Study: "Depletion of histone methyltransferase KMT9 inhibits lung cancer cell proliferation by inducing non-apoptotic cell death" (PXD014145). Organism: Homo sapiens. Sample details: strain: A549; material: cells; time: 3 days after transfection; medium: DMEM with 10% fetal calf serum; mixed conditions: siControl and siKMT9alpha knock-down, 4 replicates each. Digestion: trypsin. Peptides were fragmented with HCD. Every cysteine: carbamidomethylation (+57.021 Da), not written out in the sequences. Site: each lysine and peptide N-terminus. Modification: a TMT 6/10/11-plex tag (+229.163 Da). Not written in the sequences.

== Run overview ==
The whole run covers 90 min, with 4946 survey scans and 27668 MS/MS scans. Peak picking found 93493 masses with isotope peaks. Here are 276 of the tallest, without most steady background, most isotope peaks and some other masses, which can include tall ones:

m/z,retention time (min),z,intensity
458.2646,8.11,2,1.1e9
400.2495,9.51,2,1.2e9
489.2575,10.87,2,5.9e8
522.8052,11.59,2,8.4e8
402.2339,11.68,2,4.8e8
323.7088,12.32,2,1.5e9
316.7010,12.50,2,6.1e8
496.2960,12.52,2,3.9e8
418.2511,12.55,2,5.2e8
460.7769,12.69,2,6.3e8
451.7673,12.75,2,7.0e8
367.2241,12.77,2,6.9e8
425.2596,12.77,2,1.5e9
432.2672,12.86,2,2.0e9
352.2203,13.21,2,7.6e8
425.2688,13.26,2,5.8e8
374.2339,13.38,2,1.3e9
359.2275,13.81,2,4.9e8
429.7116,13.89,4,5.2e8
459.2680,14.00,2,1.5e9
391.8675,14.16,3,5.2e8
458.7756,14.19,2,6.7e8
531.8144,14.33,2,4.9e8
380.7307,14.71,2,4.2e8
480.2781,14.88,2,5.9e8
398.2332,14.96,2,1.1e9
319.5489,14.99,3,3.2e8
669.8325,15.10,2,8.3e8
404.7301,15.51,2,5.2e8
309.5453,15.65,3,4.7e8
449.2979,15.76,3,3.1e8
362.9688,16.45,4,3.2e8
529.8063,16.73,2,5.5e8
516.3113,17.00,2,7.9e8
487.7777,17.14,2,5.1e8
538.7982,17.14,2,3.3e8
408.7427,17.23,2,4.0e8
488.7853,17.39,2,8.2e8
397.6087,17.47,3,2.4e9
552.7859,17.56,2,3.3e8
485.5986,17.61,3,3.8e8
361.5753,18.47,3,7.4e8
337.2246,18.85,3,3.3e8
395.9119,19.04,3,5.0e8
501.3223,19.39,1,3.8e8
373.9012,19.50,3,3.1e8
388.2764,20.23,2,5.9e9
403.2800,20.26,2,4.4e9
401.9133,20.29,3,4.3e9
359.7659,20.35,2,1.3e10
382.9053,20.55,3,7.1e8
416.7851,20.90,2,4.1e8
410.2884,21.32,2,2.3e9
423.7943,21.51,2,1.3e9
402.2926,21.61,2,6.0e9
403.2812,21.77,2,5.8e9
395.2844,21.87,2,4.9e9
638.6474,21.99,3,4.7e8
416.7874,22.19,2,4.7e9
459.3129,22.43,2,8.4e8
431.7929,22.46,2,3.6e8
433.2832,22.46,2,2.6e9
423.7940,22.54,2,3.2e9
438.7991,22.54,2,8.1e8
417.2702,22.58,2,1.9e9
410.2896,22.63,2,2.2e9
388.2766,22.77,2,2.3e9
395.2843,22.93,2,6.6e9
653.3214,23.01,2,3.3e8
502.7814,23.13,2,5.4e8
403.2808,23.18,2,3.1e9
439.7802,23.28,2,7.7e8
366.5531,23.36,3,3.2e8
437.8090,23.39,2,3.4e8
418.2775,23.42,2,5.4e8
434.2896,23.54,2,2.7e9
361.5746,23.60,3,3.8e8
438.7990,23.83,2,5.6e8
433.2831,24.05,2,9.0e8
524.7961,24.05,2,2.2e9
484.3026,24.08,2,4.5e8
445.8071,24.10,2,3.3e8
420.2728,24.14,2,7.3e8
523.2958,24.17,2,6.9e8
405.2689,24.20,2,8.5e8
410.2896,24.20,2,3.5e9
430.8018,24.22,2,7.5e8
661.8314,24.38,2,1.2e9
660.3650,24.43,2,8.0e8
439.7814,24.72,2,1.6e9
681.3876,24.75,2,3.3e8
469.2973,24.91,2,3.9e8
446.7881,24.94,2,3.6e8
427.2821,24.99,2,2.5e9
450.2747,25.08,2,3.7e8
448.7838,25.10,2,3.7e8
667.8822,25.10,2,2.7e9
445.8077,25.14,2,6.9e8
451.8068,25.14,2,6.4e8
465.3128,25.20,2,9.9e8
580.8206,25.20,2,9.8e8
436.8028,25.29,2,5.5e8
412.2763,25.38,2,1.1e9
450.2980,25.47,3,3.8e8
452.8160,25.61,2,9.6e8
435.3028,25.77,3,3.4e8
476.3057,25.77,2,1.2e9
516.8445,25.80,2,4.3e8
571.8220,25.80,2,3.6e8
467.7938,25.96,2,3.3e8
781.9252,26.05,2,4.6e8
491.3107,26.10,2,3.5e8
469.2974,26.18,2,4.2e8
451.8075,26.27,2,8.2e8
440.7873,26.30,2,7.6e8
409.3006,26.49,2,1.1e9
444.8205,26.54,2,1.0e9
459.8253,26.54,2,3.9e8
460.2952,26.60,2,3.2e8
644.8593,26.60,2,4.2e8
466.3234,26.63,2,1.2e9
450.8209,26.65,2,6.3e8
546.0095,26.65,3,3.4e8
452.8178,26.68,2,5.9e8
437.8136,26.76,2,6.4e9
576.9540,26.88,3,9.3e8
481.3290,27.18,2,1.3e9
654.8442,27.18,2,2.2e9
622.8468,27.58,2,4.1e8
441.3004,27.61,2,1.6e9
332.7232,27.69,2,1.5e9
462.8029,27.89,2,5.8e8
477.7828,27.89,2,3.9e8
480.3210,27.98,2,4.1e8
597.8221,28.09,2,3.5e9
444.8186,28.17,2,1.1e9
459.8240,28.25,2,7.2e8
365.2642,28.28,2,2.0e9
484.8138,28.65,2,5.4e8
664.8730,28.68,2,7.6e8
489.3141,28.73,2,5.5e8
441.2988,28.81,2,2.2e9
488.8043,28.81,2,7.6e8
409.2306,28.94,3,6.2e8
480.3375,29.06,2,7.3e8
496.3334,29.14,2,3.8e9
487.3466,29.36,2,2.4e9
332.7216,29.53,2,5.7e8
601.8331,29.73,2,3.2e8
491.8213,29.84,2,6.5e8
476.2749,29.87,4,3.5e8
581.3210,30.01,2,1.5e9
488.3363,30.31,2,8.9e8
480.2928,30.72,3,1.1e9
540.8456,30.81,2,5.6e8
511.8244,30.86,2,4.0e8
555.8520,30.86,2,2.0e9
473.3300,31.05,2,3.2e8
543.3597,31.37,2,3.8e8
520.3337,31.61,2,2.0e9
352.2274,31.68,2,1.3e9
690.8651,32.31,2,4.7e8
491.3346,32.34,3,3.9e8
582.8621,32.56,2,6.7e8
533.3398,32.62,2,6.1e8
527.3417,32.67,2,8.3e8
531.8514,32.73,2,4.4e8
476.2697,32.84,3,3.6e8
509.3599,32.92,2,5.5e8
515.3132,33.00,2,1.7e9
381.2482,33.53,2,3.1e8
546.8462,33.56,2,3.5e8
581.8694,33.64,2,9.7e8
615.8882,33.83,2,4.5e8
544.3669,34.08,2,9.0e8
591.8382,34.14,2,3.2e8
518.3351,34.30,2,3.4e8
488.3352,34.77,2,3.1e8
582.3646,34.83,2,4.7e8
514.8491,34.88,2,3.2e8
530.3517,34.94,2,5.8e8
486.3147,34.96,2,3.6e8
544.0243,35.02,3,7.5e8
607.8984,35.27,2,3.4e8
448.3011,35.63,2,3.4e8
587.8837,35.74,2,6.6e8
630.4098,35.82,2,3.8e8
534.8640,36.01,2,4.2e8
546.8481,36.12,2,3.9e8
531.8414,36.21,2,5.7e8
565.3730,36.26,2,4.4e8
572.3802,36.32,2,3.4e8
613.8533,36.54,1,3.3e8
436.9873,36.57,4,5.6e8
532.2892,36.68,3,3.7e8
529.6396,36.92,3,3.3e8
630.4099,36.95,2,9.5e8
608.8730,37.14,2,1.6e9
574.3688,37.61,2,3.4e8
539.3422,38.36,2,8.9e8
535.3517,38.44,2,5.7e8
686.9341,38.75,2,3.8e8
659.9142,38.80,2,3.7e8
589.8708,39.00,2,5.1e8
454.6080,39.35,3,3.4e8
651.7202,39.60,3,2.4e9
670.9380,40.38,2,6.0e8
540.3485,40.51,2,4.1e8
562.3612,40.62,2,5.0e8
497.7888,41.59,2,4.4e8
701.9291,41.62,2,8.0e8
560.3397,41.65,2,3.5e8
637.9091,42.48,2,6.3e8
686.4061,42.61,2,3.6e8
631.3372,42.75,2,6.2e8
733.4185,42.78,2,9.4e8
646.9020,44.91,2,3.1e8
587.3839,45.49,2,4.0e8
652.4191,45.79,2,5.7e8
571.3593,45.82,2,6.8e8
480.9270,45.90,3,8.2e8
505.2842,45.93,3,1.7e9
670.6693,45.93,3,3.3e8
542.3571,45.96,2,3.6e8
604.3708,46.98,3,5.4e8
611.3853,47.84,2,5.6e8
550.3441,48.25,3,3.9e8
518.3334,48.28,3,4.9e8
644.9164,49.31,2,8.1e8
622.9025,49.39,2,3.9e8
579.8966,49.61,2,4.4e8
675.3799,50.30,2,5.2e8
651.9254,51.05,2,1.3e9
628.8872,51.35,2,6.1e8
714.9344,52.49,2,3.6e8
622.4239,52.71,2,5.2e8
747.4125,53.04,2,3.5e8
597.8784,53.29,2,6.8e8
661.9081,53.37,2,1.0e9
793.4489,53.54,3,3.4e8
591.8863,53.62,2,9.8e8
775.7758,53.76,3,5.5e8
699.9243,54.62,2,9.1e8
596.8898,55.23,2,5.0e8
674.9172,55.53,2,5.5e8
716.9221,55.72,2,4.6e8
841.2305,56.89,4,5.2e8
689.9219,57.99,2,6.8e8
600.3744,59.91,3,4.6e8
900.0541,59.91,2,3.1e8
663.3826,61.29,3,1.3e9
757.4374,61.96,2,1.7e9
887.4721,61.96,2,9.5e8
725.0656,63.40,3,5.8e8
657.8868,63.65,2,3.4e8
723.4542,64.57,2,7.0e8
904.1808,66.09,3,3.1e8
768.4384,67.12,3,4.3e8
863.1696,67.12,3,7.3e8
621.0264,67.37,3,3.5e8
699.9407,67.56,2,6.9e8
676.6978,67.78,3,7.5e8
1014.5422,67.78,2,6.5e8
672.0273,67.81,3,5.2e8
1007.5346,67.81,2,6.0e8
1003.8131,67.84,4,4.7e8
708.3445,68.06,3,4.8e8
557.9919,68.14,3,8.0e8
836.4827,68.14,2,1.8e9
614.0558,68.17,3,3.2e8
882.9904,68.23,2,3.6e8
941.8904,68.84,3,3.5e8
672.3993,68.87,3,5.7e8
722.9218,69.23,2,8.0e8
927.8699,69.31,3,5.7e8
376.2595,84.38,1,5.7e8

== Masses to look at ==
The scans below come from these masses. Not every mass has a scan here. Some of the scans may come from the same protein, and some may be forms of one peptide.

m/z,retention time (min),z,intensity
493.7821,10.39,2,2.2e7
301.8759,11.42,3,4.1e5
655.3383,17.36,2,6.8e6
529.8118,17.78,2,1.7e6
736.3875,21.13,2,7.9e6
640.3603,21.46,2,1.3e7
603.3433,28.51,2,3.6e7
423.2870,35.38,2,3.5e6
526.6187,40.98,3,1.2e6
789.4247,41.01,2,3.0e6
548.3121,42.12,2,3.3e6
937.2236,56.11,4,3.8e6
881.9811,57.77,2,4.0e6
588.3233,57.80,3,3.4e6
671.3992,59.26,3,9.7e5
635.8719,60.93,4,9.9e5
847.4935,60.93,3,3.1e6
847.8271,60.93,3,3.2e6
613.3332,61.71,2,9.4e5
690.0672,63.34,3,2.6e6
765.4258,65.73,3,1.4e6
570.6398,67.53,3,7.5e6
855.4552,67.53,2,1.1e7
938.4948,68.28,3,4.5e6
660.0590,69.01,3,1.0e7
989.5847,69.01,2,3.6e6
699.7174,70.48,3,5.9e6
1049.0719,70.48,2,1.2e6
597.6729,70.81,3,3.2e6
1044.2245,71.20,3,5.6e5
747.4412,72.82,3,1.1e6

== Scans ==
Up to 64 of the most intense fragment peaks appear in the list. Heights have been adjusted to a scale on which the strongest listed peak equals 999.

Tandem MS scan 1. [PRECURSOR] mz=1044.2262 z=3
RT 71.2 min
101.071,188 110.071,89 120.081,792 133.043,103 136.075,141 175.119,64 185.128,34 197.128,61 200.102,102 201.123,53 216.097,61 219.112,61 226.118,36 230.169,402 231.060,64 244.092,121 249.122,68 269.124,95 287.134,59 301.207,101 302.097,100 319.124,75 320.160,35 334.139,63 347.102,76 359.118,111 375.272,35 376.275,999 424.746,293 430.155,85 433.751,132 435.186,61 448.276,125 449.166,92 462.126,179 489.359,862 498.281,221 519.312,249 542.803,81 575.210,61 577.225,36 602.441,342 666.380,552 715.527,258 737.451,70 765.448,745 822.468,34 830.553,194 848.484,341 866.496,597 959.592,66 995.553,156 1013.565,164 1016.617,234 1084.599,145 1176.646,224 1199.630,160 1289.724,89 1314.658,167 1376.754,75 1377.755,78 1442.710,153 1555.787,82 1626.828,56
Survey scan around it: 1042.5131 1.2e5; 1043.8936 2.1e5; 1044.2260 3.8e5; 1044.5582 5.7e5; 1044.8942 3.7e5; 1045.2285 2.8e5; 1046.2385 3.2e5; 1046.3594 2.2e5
Matched peaks:
y1: 376.28
y2: 489.36
y3: 602.44
y4: 715.53
y5: 830.55
y6: 959.59
y7: 1016.62
y8: 1176.65
y9: 1289.72
y10: 1376.75
b1: 301.21
b2: 448.28
b3: 519.31
b4: 666.38
b5: 765.45
b6: 866.50
b7: 1013.57
b8: 1084.60
b9: 1199.63
b10: 1314.66
b11: 1442.71
b12: 1555.79
b13: 1626.83
b6-H2O: 848.48
b7-H2O: 995.55
a5: 737.45
int(IA): 185.13
int(AQ): 200.10
int(VT): 201.12
int(QS): 216.10
int(FA): 219.11
int(DD): 231.06
int(DQ): 244.09
int(TF): 249.12
int(AQS-H2O): 269.12
int(AQS): 287.13
int(ADD): 302.10
int(TFA): 320.16
int(FAD): 334.14
int(CGE): 347.10
int(DDQ): 359.12
int(ADDQ): 430.16
int(TFAD): 435.19
int(FADD): 449.17
int(CGED): 462.13
imm. Q: 101.07
imm. F: 120.08
imm. C(cam): 133.04
whole tag: 230.17
y10 13C: 1377.76
Matches:
#1 AFAFVTFADDQIAQSLCGEDLIIK: 99%
Protein: TAR DNA-binding protein 43 (TARDBP, Q13148)

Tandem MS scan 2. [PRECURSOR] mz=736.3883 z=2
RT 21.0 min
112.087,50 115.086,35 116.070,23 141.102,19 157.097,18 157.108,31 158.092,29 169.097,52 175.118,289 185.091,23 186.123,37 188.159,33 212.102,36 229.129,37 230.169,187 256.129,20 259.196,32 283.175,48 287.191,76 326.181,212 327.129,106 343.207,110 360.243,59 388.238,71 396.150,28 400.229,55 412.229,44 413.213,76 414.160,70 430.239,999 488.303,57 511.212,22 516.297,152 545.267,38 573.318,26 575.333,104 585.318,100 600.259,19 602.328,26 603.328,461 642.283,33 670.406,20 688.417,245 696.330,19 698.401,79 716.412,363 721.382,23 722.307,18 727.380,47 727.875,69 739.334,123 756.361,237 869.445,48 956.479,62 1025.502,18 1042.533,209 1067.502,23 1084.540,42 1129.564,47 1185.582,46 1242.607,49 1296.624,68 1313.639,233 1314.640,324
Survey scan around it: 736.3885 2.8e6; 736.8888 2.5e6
Matched peaks:
y1: 175.12
y3: 343.21
y4: 430.24
y5: 545.27
y7: 756.36
y8: 869.45
y9: 956.48
y10: 1084.54
y11: 1185.58
b1: 287.19
b2: 388.24
b3: 516.30
b4: 603.33
b5: 716.41
b8: 1042.53
b9: 1129.56
y1-H2O: 157.11
y1-NH3: 158.09
y2-NH3: 229.13
y3-NH3: 326.18
y4-H2O: 412.23
y4-NH3: 413.21
y6-NH3: 642.28
y7-NH3: 739.33
y10-NH3: 1067.50
b4-H2O: 585.32
b5-H2O: 698.40
b8-NH3: 1025.50
a1: 259.20
a2: 360.24
a3: 488.30
a4: 575.33
a5: 688.42
precursor-H2O++: 727.38
precursor-NH3++: 727.88
int(PA-CO): 141.10
int(SP-CO): 157.10
int(PA): 169.10
int(SP): 185.09
int(PN): 212.10
int(SPA): 256.13
int(PND): 327.13
int(PNDS): 414.16
int(PNDSP): 511.21
imm. R-NH3: 112.09
whole tag: 230.17
Matches:
#1 GTQSIPNDSPAR: 99%
Protein: Coordinator of PRMT5 and differentiation stimulator (COPRS, Q9NQ92)

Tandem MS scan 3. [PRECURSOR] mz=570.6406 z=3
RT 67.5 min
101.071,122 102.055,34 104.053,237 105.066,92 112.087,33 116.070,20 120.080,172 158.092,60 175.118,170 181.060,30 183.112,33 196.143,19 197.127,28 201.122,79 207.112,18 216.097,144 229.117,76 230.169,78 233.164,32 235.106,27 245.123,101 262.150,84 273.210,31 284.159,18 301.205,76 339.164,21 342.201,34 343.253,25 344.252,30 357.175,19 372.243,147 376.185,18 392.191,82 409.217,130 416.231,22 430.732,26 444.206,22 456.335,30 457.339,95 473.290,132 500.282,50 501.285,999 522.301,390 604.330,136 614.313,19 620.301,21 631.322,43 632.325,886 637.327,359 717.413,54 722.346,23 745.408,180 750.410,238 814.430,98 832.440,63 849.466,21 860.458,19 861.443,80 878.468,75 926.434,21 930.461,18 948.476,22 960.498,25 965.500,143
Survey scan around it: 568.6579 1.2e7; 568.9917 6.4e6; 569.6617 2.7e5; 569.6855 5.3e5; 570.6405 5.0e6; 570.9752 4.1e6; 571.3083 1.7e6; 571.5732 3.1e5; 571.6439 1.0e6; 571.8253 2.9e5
Matched peaks:
y1: 175.12
y2: 262.15
y3: 409.22
y4: 522.30
y5: 637.33
y6: 750.41
y7: 878.47
y8: 965.50
b1: 301.21
b2: 372.24
b3: 501.29
b4: 632.33
b5: 745.41
b6: 832.44
b7: 960.50
y1-NH3: 158.09
y2-NH3: 245.12
y3-NH3: 392.19
y5-NH3: 620.30
y7-H2O: 860.46
y7-NH3: 861.44
y7-H2O++: 430.73
y8-NH3: 948.48
b4-H2O: 614.31
b6-H2O: 814.43
a1: 273.21
a3: 473.29
a4: 604.33
a5: 717.41
int(LS-H2O): 183.11
int(LS): 201.12
int(FS-CO): 207.11
int(SQ): 216.10
int(LD): 229.12
int(FS): 235.11
int(LDL): 342.20
int(QLD): 357.18
int(DLF): 376.19
int(SQLD): 444.21
imm. Q: 101.07
imm. E: 102.06
imm. M: 104.05
imm. R-NH3: 112.09
imm. F: 120.08
whole tag: 230.17
Matches:
#1 AAEMLSQLDLFSR: 99%
Protein: Immunoglobulin-binding protein 1 (IGBP1, P78318)

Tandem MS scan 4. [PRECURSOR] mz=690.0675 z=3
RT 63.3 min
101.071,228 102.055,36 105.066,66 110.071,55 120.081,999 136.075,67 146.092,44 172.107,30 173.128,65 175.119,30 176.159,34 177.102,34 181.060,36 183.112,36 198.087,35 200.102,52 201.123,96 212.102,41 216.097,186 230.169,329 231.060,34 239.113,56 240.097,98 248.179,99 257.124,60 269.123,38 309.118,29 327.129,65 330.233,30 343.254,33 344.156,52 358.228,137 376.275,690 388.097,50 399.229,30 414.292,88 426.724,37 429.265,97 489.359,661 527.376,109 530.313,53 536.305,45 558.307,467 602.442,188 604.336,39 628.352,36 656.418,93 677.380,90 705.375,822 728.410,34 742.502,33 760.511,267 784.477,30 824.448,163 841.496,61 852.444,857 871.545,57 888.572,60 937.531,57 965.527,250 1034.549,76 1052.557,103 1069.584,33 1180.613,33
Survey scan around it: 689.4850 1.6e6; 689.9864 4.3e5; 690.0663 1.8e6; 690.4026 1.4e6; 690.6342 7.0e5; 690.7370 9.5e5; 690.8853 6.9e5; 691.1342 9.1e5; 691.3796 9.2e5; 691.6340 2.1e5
Matched peaks:
y1: 376.28
y2: 489.36
y3: 602.44
y5: 760.51
y6: 888.57
b1: 358.23
b2: 429.27
b3: 558.31
b4: 705.38
b5: 852.44
b6: 965.53
b7: 1052.56
b8: 1180.61
y5-H2O: 742.50
y6-NH3: 871.55
b7-H2O: 1034.55
a1: 330.23
a3: 530.31
a4: 677.38
a5: 824.45
a6: 937.53
int(QA-CO): 172.11
int(LS-CO): 173.13
int(LS-H2O): 183.11
int(SQ-H2O): 198.09
int(QA): 200.10
int(LS): 201.12
int(SQ): 216.10
int(QQ): 257.12
int(SQQ): 344.16
imm. Q: 101.07
imm. E: 102.06
imm. F: 120.08
whole tag: 230.17
Matches:
#1 QAEFFLSQQASLLK: 99%
Protein: Anaphase-promoting complex subunit 5 (ANAPC5, Q9UJX4)

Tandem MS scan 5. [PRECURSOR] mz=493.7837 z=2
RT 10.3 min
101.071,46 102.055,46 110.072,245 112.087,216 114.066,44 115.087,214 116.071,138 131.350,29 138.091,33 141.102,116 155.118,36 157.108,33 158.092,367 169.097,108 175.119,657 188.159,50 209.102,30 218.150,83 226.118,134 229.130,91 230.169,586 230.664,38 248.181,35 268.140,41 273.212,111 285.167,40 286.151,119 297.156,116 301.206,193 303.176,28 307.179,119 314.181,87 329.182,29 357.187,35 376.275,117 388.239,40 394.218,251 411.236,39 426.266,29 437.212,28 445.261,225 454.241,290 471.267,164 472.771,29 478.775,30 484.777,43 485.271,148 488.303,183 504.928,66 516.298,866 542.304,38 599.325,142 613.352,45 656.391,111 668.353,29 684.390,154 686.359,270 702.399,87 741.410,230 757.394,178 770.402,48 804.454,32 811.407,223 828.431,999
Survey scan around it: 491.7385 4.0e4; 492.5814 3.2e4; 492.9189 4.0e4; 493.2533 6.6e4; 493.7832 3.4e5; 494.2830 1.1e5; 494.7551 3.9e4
Matched peaks:
y1: 175.12
y3: 303.18
y5: 471.27
y6: 542.30
y7: 599.33
y8: 686.36
b1: 301.21
b2: 388.24
b3: 445.26
b4: 516.30
b5: 613.35
b6: 684.39
b7: 741.41
y1-H2O: 157.11
y1-NH3: 158.09
y2-NH3: 229.13
y3-H2O: 285.17
y3-NH3: 286.15
y4-NH3: 357.19
y5-NH3: 454.24
y8-H2O: 668.35
a1: 273.21
a4: 488.30
a6: 656.39
precursor-H2O++: 484.78
precursor-NH3++: 485.27
int(AP-CO): 141.10
int(AP): 169.10
int(GAP): 226.12
int(GAPA): 297.16
imm. R-NH3: 112.09
whole tag: 230.17
Matches:
#1 ASGAPAGAR: 99%
Protein: Nucleolar protein 14 (NOP14, P78316)

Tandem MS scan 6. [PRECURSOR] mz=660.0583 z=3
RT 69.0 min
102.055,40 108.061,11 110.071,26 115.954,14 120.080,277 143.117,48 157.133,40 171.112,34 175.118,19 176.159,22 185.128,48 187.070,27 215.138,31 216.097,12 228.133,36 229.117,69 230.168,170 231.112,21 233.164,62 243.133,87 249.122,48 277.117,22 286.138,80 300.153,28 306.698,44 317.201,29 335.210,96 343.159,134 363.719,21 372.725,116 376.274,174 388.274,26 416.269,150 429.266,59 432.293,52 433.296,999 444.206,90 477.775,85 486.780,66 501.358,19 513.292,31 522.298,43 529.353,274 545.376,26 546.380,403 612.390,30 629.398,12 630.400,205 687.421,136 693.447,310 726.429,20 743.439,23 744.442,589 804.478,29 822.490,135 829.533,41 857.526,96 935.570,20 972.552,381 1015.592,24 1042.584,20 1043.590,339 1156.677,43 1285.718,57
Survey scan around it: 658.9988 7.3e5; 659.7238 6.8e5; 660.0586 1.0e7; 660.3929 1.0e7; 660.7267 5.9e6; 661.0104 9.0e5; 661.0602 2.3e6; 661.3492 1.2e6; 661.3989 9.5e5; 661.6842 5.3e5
Matched peaks:
y1: 376.27
y2: 433.30
y3: 546.38
y4: 693.45
y5: 822.49
y6: 935.57
b1: 317.20
b2: 416.27
b3: 529.35
b4: 630.40
b5: 687.42
b6: 744.44
b7: 857.53
b8: 972.55
b9: 1043.59
b10: 1156.68
b11: 1285.72
y5-H2O: 804.48
b4-H2O: 612.39
b6-H2O: 726.43
a2: 388.27
a3: 501.36
a7: 829.53
a9: 1015.59
int(GL-CO): 143.12
int(AL-CO): 157.13
int(GL): 171.11
int(AL): 185.13
int(DA): 187.07
int(LT): 215.14
int(TGG): 216.10
int(GGL): 228.13
int(LD): 229.12
int(LE): 243.13
int(EF-CO): 249.12
int(EF): 277.12
int(GLD): 286.14
int(LDA): 300.15
int(GGLD): 343.16
imm. E: 102.06
imm. F: 120.08
whole tag: 230.17
Matches:
#1 SVLTGGLDALEFIGK: 99%
Protein: Protein NOXP20 (FAM114A1, Q8IWE2)

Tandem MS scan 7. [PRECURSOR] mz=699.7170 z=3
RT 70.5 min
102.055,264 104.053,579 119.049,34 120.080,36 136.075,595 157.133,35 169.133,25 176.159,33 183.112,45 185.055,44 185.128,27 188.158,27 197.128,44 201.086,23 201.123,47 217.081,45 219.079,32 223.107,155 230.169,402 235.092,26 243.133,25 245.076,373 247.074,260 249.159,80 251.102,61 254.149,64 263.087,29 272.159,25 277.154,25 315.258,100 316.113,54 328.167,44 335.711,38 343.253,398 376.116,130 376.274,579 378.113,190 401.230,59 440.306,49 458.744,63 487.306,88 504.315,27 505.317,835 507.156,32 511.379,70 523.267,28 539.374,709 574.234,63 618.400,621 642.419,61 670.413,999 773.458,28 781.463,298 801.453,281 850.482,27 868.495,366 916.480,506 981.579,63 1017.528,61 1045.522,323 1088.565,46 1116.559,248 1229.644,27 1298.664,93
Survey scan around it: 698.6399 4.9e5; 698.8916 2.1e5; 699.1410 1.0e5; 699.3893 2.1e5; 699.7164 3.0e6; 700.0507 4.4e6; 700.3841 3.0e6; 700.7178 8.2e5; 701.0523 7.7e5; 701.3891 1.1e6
Matched peaks:
y1: 376.27
y2: 505.32
y3: 618.40
y4: 781.46
y5: 868.50
y6: 981.58
b1: 343.25
b2: 440.31
b3: 539.37
b4: 670.41
b5: 801.45
b6: 916.48
b7: 1045.52
b8: 1116.56
b9: 1229.64
y2-H2O: 487.31
y5-H2O: 850.48
b10-H2O: 1298.66
a1: 315.26
a3: 511.38
a4: 642.42
a5: 773.46
a7: 1017.53
a8: 1088.57
int(AL-CO): 157.13
int(PV-CO): 169.13
int(LS-H2O): 183.11
int(AL): 185.13
int(PV): 197.13
int(EA): 201.09
int(LS): 201.12
int(DE-CO): 217.08
int(MD-CO): 219.08
int(SY-CO): 223.11
int(MM-CO): 235.09
int(LE): 243.13
int(DE): 245.08
int(MD): 247.07
int(YL-CO): 249.16
int(SY): 251.10
int(ALS-H2O): 254.15
int(MM): 263.09
int(ALS): 272.16
int(YL): 277.15
int(DEA): 316.11
int(PVM): 328.17
int(MDE): 376.12
int(MMD): 378.11
int(MMDE): 507.16
int(PVMMD): 574.23
imm. E: 102.06
imm. M: 104.05
imm. Y: 136.08
whole tag: 230.17
Matches:
#1 LPVMMDEALSYLEK: 99%
Protein: Dolichyl-phosphate beta-glucosyltransferase (ALG5, Q9Y673)

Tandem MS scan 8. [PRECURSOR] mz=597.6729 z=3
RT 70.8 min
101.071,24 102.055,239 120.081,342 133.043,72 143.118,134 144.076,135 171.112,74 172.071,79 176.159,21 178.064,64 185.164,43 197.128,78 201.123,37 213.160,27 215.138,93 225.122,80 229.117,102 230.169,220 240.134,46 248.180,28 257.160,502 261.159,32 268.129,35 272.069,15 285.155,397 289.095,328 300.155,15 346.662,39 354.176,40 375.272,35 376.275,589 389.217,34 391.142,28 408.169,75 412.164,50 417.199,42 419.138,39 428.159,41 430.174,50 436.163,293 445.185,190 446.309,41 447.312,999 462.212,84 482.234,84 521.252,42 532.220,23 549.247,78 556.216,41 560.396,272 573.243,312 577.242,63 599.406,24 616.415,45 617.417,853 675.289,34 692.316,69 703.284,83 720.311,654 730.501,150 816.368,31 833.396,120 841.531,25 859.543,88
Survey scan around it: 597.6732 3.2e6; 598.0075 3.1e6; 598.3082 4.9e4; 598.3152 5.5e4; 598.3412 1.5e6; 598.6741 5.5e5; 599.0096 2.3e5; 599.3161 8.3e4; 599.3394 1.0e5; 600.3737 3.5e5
Matched peaks: none
Matches: unknown

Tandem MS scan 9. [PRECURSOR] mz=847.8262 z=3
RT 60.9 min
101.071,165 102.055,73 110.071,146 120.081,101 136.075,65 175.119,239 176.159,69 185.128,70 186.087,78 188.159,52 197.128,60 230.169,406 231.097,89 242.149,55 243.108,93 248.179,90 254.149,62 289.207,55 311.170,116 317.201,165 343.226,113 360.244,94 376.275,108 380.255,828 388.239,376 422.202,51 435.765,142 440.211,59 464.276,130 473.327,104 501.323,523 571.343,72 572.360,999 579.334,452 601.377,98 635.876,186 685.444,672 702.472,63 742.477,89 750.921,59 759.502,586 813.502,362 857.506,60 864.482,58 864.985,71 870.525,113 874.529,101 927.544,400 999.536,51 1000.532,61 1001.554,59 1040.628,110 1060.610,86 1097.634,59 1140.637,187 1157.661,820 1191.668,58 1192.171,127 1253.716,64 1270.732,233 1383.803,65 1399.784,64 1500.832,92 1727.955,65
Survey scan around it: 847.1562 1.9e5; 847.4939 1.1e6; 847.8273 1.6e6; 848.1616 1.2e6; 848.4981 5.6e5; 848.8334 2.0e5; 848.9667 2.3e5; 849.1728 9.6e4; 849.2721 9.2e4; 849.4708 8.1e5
Matched peaks:
y1: 175.12
y5: 759.50
y5++: 380.26
y6: 874.53
y7: 1060.61
y8: 1157.66
y8++: 579.33
y9++: 635.88
y10: 1399.78
y11: 1500.83
y11++: 750.92
y14: 1727.96
y14++: 864.48
b1: 317.20
b2: 388.24
b3: 501.32
b4: 572.36
b5: 685.44
b6: 813.50
b7: 870.53
b8: 927.54
b9: 1040.63
b12: 1383.80
y5-NH3: 742.48
y6-NH3: 857.51
y8-NH3: 1140.64
a1: 289.21
a2: 360.24
a3: 473.33
precursor++: 1270.73
int(AI): 185.13
int(QG): 186.09
int(TE): 231.10
int(IQ): 242.15
int(QGG): 243.11
imm. Q: 101.07
imm. E: 102.06
whole tag: 230.17
y14++ 13C: 864.99
Matches:
#1 SAIAIQGGLTELPWDGGLKR at M+1: 99%
Protein: Glycerol-3-phosphate acyltransferase 3 (GPAT3, Q53EU6)

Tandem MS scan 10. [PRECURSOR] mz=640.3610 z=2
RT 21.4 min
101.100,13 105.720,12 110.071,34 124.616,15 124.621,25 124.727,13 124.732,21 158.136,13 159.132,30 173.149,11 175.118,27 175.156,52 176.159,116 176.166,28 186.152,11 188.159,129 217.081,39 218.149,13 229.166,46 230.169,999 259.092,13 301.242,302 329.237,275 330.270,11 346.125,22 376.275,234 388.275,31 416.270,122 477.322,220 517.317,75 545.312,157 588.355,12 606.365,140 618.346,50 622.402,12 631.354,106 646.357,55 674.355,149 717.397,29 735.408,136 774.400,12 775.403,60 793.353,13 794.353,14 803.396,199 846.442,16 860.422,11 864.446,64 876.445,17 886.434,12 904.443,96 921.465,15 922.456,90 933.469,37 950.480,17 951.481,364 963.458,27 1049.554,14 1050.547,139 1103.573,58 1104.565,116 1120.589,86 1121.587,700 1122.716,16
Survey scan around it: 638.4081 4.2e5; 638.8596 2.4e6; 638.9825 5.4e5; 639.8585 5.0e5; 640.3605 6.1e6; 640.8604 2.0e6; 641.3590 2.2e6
Matched peaks:
y1: 376.28
y2: 477.32
y3: 606.37
y4: 735.41
y5: 864.45
y6: 951.48
b1: 329.24
b2: 416.27
b3: 545.31
b4: 674.36
b5: 803.40
b6: 904.44
y3-H2O: 588.36
y4-H2O: 717.40
y5-H2O: 846.44
y6-H2O: 933.47
b6-H2O: 886.43
a1: 301.24
a2: 388.28
a3: 517.32
a4: 646.36
a5: 775.40
a6: 876.45
precursor-H2O++: 631.35
int(SE): 217.08
int(EE): 259.09
int(SEE): 346.13
whole tag: 230.17
Matches:
#1 VSEEETK: 99%
Protein: Protein NOXP20 (FAM114A1, Q8IWE2)

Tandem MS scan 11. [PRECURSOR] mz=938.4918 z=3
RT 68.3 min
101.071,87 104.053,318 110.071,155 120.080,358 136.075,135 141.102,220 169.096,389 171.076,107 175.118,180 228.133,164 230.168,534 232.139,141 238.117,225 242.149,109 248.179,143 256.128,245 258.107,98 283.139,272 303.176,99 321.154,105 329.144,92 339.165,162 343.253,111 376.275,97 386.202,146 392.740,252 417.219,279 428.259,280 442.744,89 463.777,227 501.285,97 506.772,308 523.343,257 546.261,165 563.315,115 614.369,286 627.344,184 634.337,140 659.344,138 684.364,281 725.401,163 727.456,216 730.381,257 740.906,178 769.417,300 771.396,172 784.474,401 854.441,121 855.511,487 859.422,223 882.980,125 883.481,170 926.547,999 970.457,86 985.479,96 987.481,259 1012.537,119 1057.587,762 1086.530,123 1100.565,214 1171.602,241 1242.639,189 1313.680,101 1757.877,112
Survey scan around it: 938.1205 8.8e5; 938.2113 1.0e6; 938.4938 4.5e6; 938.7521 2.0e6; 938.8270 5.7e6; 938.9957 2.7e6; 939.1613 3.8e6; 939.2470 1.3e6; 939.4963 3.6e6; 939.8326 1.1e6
Matched peaks:
y1: 175.12
y2: 232.14
y3: 303.18
y4: 417.22
y5: 546.26
y6: 659.34
y7: 730.38
y8: 859.42
y9: 987.48
y10: 1100.57
y11: 1171.60
y12: 1242.64
y13: 1313.68
b3: 501.29
b4: 614.37
b5: 727.46
b6: 784.47
b7: 855.51
b8: 926.55
b9: 1057.59
y9-NH3: 970.46
int(PA-CO): 141.10
int(PA): 169.10
int(PAS-H2O): 238.12
int(LQ): 242.15
int(PAS): 256.13
int(QE): 258.11
int(QEA): 329.14
imm. Q: 101.07
imm. M: 104.05
whole tag: 230.17
Matches:
#1 PSSLLGAAMPASTSAAALQEALENAGR: 99%
Protein: Nuclear pore complex protein Nup155 (NUP155, O75694)

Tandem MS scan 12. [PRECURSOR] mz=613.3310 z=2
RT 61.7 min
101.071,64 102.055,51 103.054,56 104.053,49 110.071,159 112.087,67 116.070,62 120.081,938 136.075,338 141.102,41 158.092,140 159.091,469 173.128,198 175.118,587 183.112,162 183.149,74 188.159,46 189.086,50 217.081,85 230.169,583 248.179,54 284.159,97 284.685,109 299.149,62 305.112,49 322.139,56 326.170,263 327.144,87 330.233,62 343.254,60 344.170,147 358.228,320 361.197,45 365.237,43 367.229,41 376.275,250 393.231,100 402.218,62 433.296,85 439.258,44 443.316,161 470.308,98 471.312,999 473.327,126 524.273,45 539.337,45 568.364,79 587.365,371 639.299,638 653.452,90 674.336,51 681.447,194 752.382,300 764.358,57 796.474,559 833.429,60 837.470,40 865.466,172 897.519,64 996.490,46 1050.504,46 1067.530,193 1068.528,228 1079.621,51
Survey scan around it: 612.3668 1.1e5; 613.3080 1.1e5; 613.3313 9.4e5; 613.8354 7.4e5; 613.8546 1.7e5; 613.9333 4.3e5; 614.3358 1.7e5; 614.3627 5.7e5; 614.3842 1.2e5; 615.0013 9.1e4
Matched peaks:
y1: 175.12
y2: 361.20
y4: 587.37
y6: 833.43
b1: 393.23
b2: 524.27
b3: 639.30
b4: 752.38
b5: 865.47
y1-NH3: 158.09
y2-NH3: 344.17
a1: 365.24
a5: 837.47
imm. M: 104.05
imm. R-NH3: 112.09
imm. Y: 136.08
imm. W: 159.09
whole tag: 230.17
Matches:
#1 YMDLLWR: 99%
Protein: Nuclear pore complex protein Nup155 (NUP155, O75694)

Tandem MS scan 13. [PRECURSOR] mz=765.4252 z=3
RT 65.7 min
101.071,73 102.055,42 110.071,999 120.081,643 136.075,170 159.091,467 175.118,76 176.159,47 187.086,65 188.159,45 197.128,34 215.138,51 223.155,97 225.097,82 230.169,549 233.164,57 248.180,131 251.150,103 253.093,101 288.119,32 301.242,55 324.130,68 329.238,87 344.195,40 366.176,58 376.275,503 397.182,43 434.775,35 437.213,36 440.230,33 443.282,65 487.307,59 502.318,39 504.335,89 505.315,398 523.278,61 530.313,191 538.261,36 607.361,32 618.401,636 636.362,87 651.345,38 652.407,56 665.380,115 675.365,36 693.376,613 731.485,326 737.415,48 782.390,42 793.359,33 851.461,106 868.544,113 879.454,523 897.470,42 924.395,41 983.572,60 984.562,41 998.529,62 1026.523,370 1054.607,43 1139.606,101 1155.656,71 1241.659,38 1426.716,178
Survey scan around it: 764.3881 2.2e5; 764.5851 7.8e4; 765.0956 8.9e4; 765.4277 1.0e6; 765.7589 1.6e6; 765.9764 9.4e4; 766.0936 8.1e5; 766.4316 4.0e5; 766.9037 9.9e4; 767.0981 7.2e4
Matched peaks:
y1: 376.28
y2: 505.32
y3: 618.40
y4: 731.49
y5: 868.54
y5++: 434.78
y6: 983.57
y7: 1054.61
y8: 1155.66
b1: 329.24
b2: 443.28
b3: 530.31
b4: 693.38
b5: 879.45
b6: 1026.52
b7: 1139.61
b10: 1426.72
b11++: 782.39
y2-H2O: 487.31
b4-H2O: 675.37
a1: 301.24
a3: 502.32
a4: 665.38
a5: 851.46
a6: 998.53
int(IT-H2O): 197.13
int(IT): 215.14
int(HL-CO): 223.16
int(DH-CO): 225.10
int(HL): 251.15
int(DH): 253.09
int(TAD): 288.12
int(ADH): 324.13
int(DHL): 366.18
int(ADHL): 437.21
imm. E: 102.06
imm. H: 110.07
imm. F: 120.08
imm. Y: 136.08
imm. W: 159.09
whole tag: 230.17
Matches:
#1 VNSYWFITADHLIEK: 99%
Protein: Adenosine 5'-monophosphoramidase HINT3 (HINT3, Q9NQE9)

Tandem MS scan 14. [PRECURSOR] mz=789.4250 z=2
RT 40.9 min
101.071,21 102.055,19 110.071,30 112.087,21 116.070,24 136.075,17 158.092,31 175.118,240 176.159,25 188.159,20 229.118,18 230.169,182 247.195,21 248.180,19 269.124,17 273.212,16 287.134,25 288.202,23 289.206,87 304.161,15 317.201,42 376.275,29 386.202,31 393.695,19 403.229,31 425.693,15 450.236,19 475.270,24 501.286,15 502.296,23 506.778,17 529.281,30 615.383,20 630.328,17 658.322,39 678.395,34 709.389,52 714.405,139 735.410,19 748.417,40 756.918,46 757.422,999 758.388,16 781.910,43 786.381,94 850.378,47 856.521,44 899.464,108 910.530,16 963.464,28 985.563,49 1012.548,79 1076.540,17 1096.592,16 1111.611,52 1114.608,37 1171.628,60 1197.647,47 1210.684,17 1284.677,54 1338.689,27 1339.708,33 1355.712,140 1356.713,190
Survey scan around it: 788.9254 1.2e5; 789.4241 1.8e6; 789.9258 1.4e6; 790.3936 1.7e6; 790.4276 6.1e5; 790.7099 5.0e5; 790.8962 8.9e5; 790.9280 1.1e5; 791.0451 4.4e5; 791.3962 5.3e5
Matched peaks:
y1: 175.12
y2: 304.16
y3: 403.23
y4: 502.30
y5: 615.38
y7: 856.52
y8: 985.56
y9: 1114.61
b1: 317.20
b5: 850.38
b6: 963.46
b7: 1076.54
y1-NH3: 158.09
y2-NH3: 287.13
y3-NH3: 386.20
y9-H2O: 1096.59
y10-CH4SO: 1197.65
b3-CH4SO: 529.28
b4-CH4SO: 658.32
b5-CH4SO: 786.38
b6-CH4SO: 899.46
b7-CH4SO: 1012.55
b8-CH4SO: 1111.61
b9-CH4SO: 1210.68
a1: 289.21
precursor-CH4SO++: 757.42
imm. Q: 101.07
imm. E: 102.06
imm. R-NH3: 112.09
whole tag: 230.17
Matches:
#1 SM[+15.9949]EEQLLVVER: 99%
Protein: Nucleolar protein 14 (NOP14, P78316)

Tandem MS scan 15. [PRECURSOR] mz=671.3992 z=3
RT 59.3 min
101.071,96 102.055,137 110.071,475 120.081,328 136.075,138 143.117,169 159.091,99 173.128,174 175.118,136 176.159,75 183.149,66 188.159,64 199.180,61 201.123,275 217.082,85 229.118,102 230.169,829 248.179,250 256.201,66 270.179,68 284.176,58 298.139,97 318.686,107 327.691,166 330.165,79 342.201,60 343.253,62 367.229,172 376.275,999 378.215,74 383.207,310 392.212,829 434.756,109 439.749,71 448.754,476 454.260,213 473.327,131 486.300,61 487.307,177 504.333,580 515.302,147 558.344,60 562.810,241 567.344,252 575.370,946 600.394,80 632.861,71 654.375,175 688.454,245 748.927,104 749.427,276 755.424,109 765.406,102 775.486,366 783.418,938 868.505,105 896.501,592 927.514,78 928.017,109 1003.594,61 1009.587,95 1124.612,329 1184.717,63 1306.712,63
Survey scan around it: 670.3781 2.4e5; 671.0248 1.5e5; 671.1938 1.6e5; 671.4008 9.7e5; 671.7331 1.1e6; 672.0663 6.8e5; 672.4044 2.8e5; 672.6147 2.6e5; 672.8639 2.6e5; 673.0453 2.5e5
Matched peaks:
y1: 376.28
y2: 504.33
y3: 575.37
y4: 688.45
y5: 775.49
y7: 1003.59
b1: 367.23
b2: 454.26
b3: 567.34
b3++: 284.18
b4: 654.38
b4++: 327.69
b5: 783.42
b5++: 392.21
b6: 896.50
b6++: 448.75
b7: 1009.59
b8: 1124.61
b8++: 562.81
y2-NH3: 487.31
y3-NH3: 558.34
b4-H2O++: 318.69
b5-H2O: 765.41
b5-H2O++: 383.21
b6-H2O++: 439.75
b10-H2O: 1306.71
a5: 755.42
a6: 868.51
int(SL-CO): 173.13
int(SL): 201.12
int(SE): 217.08
int(ID): 229.12
int(LSE): 330.17
int(LID): 342.20
imm. Q: 101.07
imm. E: 102.06
imm. H: 110.07
whole tag: 230.17
Matches:
#1 HSLSELIDISIAQK: 99%
Protein: Anaphase-promoting complex subunit 5 (ANAPC5, Q9UJX4)

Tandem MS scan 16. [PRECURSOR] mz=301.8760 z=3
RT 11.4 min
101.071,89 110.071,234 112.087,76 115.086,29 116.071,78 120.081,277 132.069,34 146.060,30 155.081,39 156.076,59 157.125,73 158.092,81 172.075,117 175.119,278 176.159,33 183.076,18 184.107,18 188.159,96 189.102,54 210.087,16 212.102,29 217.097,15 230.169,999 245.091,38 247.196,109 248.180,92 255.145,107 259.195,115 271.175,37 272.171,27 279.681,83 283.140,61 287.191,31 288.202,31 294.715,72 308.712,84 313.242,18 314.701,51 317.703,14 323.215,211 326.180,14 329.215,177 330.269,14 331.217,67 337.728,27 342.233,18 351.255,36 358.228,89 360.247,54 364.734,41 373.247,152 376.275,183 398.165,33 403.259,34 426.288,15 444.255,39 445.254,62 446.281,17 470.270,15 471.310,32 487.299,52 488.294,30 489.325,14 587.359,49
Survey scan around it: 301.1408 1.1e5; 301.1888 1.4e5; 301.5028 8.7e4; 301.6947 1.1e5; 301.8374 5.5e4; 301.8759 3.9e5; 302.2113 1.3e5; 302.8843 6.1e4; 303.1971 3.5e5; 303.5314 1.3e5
Matched peaks: none
Matches: unassigned

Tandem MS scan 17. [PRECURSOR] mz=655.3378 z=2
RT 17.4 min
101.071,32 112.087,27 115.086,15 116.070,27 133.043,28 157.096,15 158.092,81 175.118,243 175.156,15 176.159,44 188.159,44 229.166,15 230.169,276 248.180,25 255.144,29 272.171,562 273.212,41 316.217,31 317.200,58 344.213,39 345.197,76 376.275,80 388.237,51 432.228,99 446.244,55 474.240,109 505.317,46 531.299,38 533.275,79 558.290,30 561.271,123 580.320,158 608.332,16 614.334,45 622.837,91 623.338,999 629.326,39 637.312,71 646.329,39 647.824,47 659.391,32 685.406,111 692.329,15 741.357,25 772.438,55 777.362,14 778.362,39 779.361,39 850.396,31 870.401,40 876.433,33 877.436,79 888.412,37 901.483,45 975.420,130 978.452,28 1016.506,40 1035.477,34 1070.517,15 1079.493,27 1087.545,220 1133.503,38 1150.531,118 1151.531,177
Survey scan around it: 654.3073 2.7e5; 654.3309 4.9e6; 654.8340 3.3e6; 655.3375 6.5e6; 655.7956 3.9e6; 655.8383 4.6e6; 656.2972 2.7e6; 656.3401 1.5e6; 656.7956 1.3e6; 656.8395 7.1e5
Matched peaks:
y1: 376.28
y2: 505.32
b1: 345.20
b2: 474.24
b3: 561.27
y4-CH4SO: 685.41
y5-CH4SO: 772.44
y6-CH4SO: 901.48
b5-CH4SO: 741.36
b6-CH4SO: 870.40
a1: 317.20
a2: 446.24
a3: 533.28
precursor-CH4SO++: 623.34
precursor-H2O++: 646.33
whole tag: 230.17
Matches:
#1 DESPM[+15.9949]EK: 60%
Protein: Glycerol-3-phosphate acyltransferase 3 (GPAT3, Q53EU6), if the peptide is right

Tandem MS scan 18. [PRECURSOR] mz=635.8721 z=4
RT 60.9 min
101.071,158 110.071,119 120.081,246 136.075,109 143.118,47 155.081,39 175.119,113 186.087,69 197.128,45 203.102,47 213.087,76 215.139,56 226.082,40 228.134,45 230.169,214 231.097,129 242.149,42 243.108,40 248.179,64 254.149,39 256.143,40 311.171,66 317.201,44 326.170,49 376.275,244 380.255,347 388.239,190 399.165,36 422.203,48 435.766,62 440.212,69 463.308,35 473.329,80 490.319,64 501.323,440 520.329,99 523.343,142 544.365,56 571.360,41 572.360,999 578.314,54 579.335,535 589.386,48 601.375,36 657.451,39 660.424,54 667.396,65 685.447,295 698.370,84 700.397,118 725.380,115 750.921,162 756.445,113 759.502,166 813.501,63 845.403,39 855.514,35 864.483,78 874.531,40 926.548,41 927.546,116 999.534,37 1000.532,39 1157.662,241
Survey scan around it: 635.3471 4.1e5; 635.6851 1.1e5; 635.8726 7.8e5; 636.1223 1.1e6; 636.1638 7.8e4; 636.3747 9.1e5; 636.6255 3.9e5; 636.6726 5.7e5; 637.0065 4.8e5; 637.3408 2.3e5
Matched peaks:
y1: 175.12
y5: 759.50
y5++: 380.26
y6: 874.53
y8: 1157.66
y8++: 579.34
y10++: 700.40
y11++: 750.92
y14++: 864.48
b1: 317.20
b2: 388.24
b3: 501.32
b4: 572.36
b5: 685.45
b6: 813.50
b8: 927.55
a3: 473.33
a4: 544.37
a5: 657.45
int(QG): 186.09
int(LT-H2O): 197.13
int(TE-CO): 203.10
int(TE-H2O): 213.09
int(LT): 215.14
int(GGL): 228.13
int(TE): 231.10
int(IQ): 242.15
int(QGG): 243.11
int(PWD): 399.17
imm. Q: 101.07
whole tag: 230.17
Matches:
#1 SAIAIQGGLTELPWDGGLKR: 99%
Protein: Glycerol-3-phosphate acyltransferase 3 (GPAT3, Q53EU6)

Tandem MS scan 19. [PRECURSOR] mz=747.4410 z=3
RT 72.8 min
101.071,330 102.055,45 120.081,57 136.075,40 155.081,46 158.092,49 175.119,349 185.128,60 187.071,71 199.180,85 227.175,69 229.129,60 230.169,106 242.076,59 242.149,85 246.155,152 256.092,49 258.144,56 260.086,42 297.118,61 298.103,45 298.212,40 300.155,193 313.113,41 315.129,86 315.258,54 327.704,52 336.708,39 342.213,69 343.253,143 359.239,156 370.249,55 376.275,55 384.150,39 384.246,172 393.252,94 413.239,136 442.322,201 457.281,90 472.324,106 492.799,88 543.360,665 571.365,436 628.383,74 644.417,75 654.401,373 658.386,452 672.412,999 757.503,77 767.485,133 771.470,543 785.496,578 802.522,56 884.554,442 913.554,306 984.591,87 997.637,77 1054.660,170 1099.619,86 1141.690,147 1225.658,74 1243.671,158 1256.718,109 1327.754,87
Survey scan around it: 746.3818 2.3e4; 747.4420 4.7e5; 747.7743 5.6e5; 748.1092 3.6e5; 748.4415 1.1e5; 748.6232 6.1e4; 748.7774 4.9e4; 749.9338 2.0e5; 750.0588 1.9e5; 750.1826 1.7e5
Matched peaks:
y1: 175.12
y2: 246.16
y3: 359.24
y4: 472.32
y5: 543.36
y6: 658.39
y7: 771.47
y8: 884.55
y9: 997.64
y10: 1054.66
y11: 1141.69
y12: 1256.72
y13: 1327.75
b1: 343.25
b2: 442.32
b3: 571.37
b4: 672.41
b5: 785.50
b6: 913.55
b7: 984.59
b8: 1099.62
b10: 1243.67
y1-NH3: 158.09
y2-NH3: 229.13
y3-NH3: 342.21
b4-H2O: 654.40
b5-H2O: 767.49
b10-H2O: 1225.66
a1: 315.26
a4: 644.42
a5: 757.50
int(AL): 185.13
int(AD): 187.07
int(LL-CO): 199.18
int(LL): 227.18
int(DSG-H2O): 242.08
int(LQ): 242.15
int(SGL): 258.14
int(DSG): 260.09
int(ALL): 298.21
int(LDA): 300.16
int(QAD): 315.13
int(LLDA): 413.24
imm. Q: 101.07
imm. E: 102.06
whole tag: 230.17
Matches:
#1 LVETLQADSGLLLDALLAR: 99%
Protein: Nucleolar protein 3 (NOL3, O60936)

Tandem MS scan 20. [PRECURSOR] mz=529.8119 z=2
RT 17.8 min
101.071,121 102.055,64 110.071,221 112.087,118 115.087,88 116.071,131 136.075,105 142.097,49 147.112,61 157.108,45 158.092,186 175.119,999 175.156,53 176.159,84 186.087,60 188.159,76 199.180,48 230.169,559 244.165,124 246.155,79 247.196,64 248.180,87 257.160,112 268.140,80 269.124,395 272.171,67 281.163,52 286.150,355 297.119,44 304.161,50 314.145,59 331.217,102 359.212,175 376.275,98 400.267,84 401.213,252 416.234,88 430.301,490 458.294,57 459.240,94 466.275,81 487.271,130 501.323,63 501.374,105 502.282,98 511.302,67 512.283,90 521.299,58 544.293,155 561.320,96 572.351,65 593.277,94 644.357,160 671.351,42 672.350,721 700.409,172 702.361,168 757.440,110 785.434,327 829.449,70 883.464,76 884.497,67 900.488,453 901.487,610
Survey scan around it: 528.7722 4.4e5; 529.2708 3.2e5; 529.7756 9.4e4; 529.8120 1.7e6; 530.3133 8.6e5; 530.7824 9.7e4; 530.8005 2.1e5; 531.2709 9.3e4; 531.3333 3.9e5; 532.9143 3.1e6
Matched peaks:
y1: 175.12
y5: 572.35
y6: 700.41
b1: 359.21
b2: 487.27
b3: 544.29
b4: 672.35
b5: 785.43
b6: 884.50
y1-H2O: 157.11
y1-NH3: 158.09
y2-NH3: 257.16
a1: 331.22
a4: 644.36
a5: 757.44
precursor-NH3++: 521.30
int(QGQ): 314.15
imm. Q: 101.07
imm. E: 102.06
imm. R-NH3: 112.09
whole tag: 230.17
Matches:
#1 EQGQLVR: 98%
Protein: Puratrophin-1 (PLEKHG4, Q58EX7)

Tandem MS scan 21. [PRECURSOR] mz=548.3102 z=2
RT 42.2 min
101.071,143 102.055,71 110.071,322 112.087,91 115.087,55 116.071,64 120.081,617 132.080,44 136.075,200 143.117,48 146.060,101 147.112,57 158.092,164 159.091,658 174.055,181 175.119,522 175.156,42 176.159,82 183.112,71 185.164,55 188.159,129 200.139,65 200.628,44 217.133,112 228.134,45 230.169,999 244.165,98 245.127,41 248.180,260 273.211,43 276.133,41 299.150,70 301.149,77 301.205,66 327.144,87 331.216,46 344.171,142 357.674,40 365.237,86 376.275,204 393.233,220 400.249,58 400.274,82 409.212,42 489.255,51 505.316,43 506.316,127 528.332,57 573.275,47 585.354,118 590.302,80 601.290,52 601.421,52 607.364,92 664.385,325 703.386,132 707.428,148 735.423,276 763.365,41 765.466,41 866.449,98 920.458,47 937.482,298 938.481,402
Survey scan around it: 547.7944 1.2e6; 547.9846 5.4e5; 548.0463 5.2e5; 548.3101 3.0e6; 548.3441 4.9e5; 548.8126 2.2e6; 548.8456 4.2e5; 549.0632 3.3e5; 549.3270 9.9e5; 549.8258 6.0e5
Matched peaks:
y1: 175.12
y4: 489.26
y5: 590.30
y6: 703.39
b1: 393.23
b2: 506.32
b3: 607.36
b4: 664.39
b5: 735.42
y1-NH3: 158.09
y2-NH3: 344.17
y5-NH3: 573.28
a1: 365.24
a5: 707.43
imm. R-NH3: 112.09
imm. Y: 136.08
imm. W: 159.09
whole tag: 230.17
Matches:
#1 YLTGAWR: 99%
Protein: Dolichyl-phosphate beta-glucosyltransferase (ALG5, Q9Y673)

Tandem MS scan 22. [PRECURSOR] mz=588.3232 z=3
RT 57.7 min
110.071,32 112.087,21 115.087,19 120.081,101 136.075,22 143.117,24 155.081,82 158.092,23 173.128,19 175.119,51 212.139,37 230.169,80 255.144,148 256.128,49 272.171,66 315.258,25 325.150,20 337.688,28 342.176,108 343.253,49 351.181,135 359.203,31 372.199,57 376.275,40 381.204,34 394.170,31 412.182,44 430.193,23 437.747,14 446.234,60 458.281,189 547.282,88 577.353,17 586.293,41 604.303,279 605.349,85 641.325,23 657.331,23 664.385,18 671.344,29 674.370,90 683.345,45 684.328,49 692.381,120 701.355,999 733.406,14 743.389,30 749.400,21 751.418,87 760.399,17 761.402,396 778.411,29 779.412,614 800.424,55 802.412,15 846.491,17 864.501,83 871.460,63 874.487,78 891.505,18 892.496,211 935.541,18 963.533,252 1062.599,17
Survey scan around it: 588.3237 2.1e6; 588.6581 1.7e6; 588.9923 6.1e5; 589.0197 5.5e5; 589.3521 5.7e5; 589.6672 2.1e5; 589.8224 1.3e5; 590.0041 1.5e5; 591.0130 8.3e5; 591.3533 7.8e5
Matched peaks:
y1: 175.12
y2: 272.17
y3: 359.20
y4: 446.23
y5: 547.28
y6: 604.30
y7: 701.36
y7++: 351.18
y8: 800.42
y9: 871.46
b1: 343.25
b2: 458.28
b3: 605.35
b4: 692.38
b5: 779.41
b6: 892.50
b7: 963.53
b8: 1062.60
y1-NH3: 158.09
y2-NH3: 255.14
y3-NH3: 342.18
y6-H2O: 586.29
y7-H2O: 683.35
y7-NH3: 684.33
b4-H2O: 674.37
b5-H2O: 761.40
b6-H2O: 874.49
a1: 315.26
a3: 577.35
a4: 664.39
a5: 751.42
a6: 864.50
a7: 935.54
int(PG): 155.08
int(PGT): 256.13
int(PGTSS): 430.19
imm. R-NH3: 112.09
imm. F: 120.08
whole tag: 230.17
Matches:
#1 IDFSSIAVPGTSSPR: 99%
Protein: Protein DDI1 homolog 2 (DDI2, Q5TDH0)

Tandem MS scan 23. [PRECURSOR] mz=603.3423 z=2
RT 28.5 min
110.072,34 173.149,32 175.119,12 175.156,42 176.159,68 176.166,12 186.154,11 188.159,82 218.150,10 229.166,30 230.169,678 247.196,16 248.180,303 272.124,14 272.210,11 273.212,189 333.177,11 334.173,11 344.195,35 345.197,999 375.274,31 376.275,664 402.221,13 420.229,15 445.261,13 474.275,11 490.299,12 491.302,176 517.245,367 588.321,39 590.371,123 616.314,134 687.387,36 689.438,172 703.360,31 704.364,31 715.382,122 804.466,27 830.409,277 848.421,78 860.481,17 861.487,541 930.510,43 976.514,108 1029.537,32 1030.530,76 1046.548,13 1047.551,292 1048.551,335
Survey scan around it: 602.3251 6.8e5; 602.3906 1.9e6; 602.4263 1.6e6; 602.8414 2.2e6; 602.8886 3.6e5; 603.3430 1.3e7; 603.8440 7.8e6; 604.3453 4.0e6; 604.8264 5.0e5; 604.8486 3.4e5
Matched peaks: none
Matches: unassigned

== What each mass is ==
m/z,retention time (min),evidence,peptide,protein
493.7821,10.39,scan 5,ASGAPAGAR,NOP14
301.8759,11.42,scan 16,unlabelled,-
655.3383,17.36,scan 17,DESPM[+15.9949]EK (uncertain),"GPAT3, if the peptide is right"
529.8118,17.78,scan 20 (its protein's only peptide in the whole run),EQGQLVR,PLEKHG4 (rests on one peptide)
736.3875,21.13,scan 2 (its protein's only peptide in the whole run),GTQSIPNDSPAR,COPRS (rests on one peptide)
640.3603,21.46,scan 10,VSEEETK,FAM114A1
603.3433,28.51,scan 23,unlabelled,-
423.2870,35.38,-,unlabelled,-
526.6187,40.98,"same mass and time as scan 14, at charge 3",SM[+15.9949]EEQLLVVER,NOP14
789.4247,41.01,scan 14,SM[+15.9949]EEQLLVVER,NOP14
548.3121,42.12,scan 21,YLTGAWR,ALG5
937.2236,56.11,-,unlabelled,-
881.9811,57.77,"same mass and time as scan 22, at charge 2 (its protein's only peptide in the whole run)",IDFSSIAVPGTSSPR,DDI2 (rests on one peptide)
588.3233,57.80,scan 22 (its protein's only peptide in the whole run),IDFSSIAVPGTSSPR,DDI2 (rests on one peptide)
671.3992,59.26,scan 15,HSLSELIDISIAQK,ANAPC5
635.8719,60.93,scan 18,SAIAIQGGLTELPWDGGLKR,GPAT3
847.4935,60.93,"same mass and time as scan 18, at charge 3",SAIAIQGGLTELPWDGGLKR,GPAT3
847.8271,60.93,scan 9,SAIAIQGGLTELPWDGGLKR at M+1,GPAT3
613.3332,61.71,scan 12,YMDLLWR,NUP155
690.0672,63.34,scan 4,QAEFFLSQQASLLK,ANAPC5
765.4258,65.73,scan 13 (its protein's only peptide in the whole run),VNSYWFITADHLIEK,HINT3 (rests on one peptide)
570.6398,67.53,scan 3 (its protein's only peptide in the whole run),AAEMLSQLDLFSR,IGBP1 (rests on one peptide)
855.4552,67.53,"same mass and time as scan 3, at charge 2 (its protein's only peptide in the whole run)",AAEMLSQLDLFSR,IGBP1 (rests on one peptide)
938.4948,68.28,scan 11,PSSLLGAAMPASTSAAALQEALENAGR,NUP155
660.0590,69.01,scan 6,SVLTGGLDALEFIGK,FAM114A1
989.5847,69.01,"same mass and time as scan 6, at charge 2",SVLTGGLDALEFIGK,FAM114A1
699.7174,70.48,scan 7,LPVMMDEALSYLEK,ALG5
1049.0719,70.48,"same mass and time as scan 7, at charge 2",LPVMMDEALSYLEK,ALG5
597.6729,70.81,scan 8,unlabelled,-
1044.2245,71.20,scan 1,AFAFVTFADDQIAQSLCGEDLIIK,TARDBP
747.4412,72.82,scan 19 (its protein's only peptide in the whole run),LVETLQADSGLLLDALLAR,NOL3 (rests on one peptide)

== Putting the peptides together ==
- Scans 4 and 15: 2 peptides of Anaphase-promoting complex subunit 5 (ANAPC5, Q9UJX4). These scans cover residues 211-224 and 412-425 of its 755 residues.
- Scans 5 and 14: 2 peptides of Nucleolar protein 14 (NOP14, P78316). These scans cover residues 13-21 and 443-453 of its 857 residues.
- Scans 6 and 10: 2 peptides of Protein NOXP20 (FAM114A1, Q8IWE2). These scans cover residues 222-236 and 410-416 of its 563 residues.
- Scans 7 and 21: 2 peptides of Dolichyl-phosphate beta-glucosyltransferase (ALG5, Q9Y673). These scans cover residues 80-93 and 310-316 of its 324 residues.
- Scans 11 and 12: 2 peptides of Nuclear pore complex protein Nup155 (NUP155, O75694). These scans cover residues 2-28 and 1077-1083 of its 1391 residues.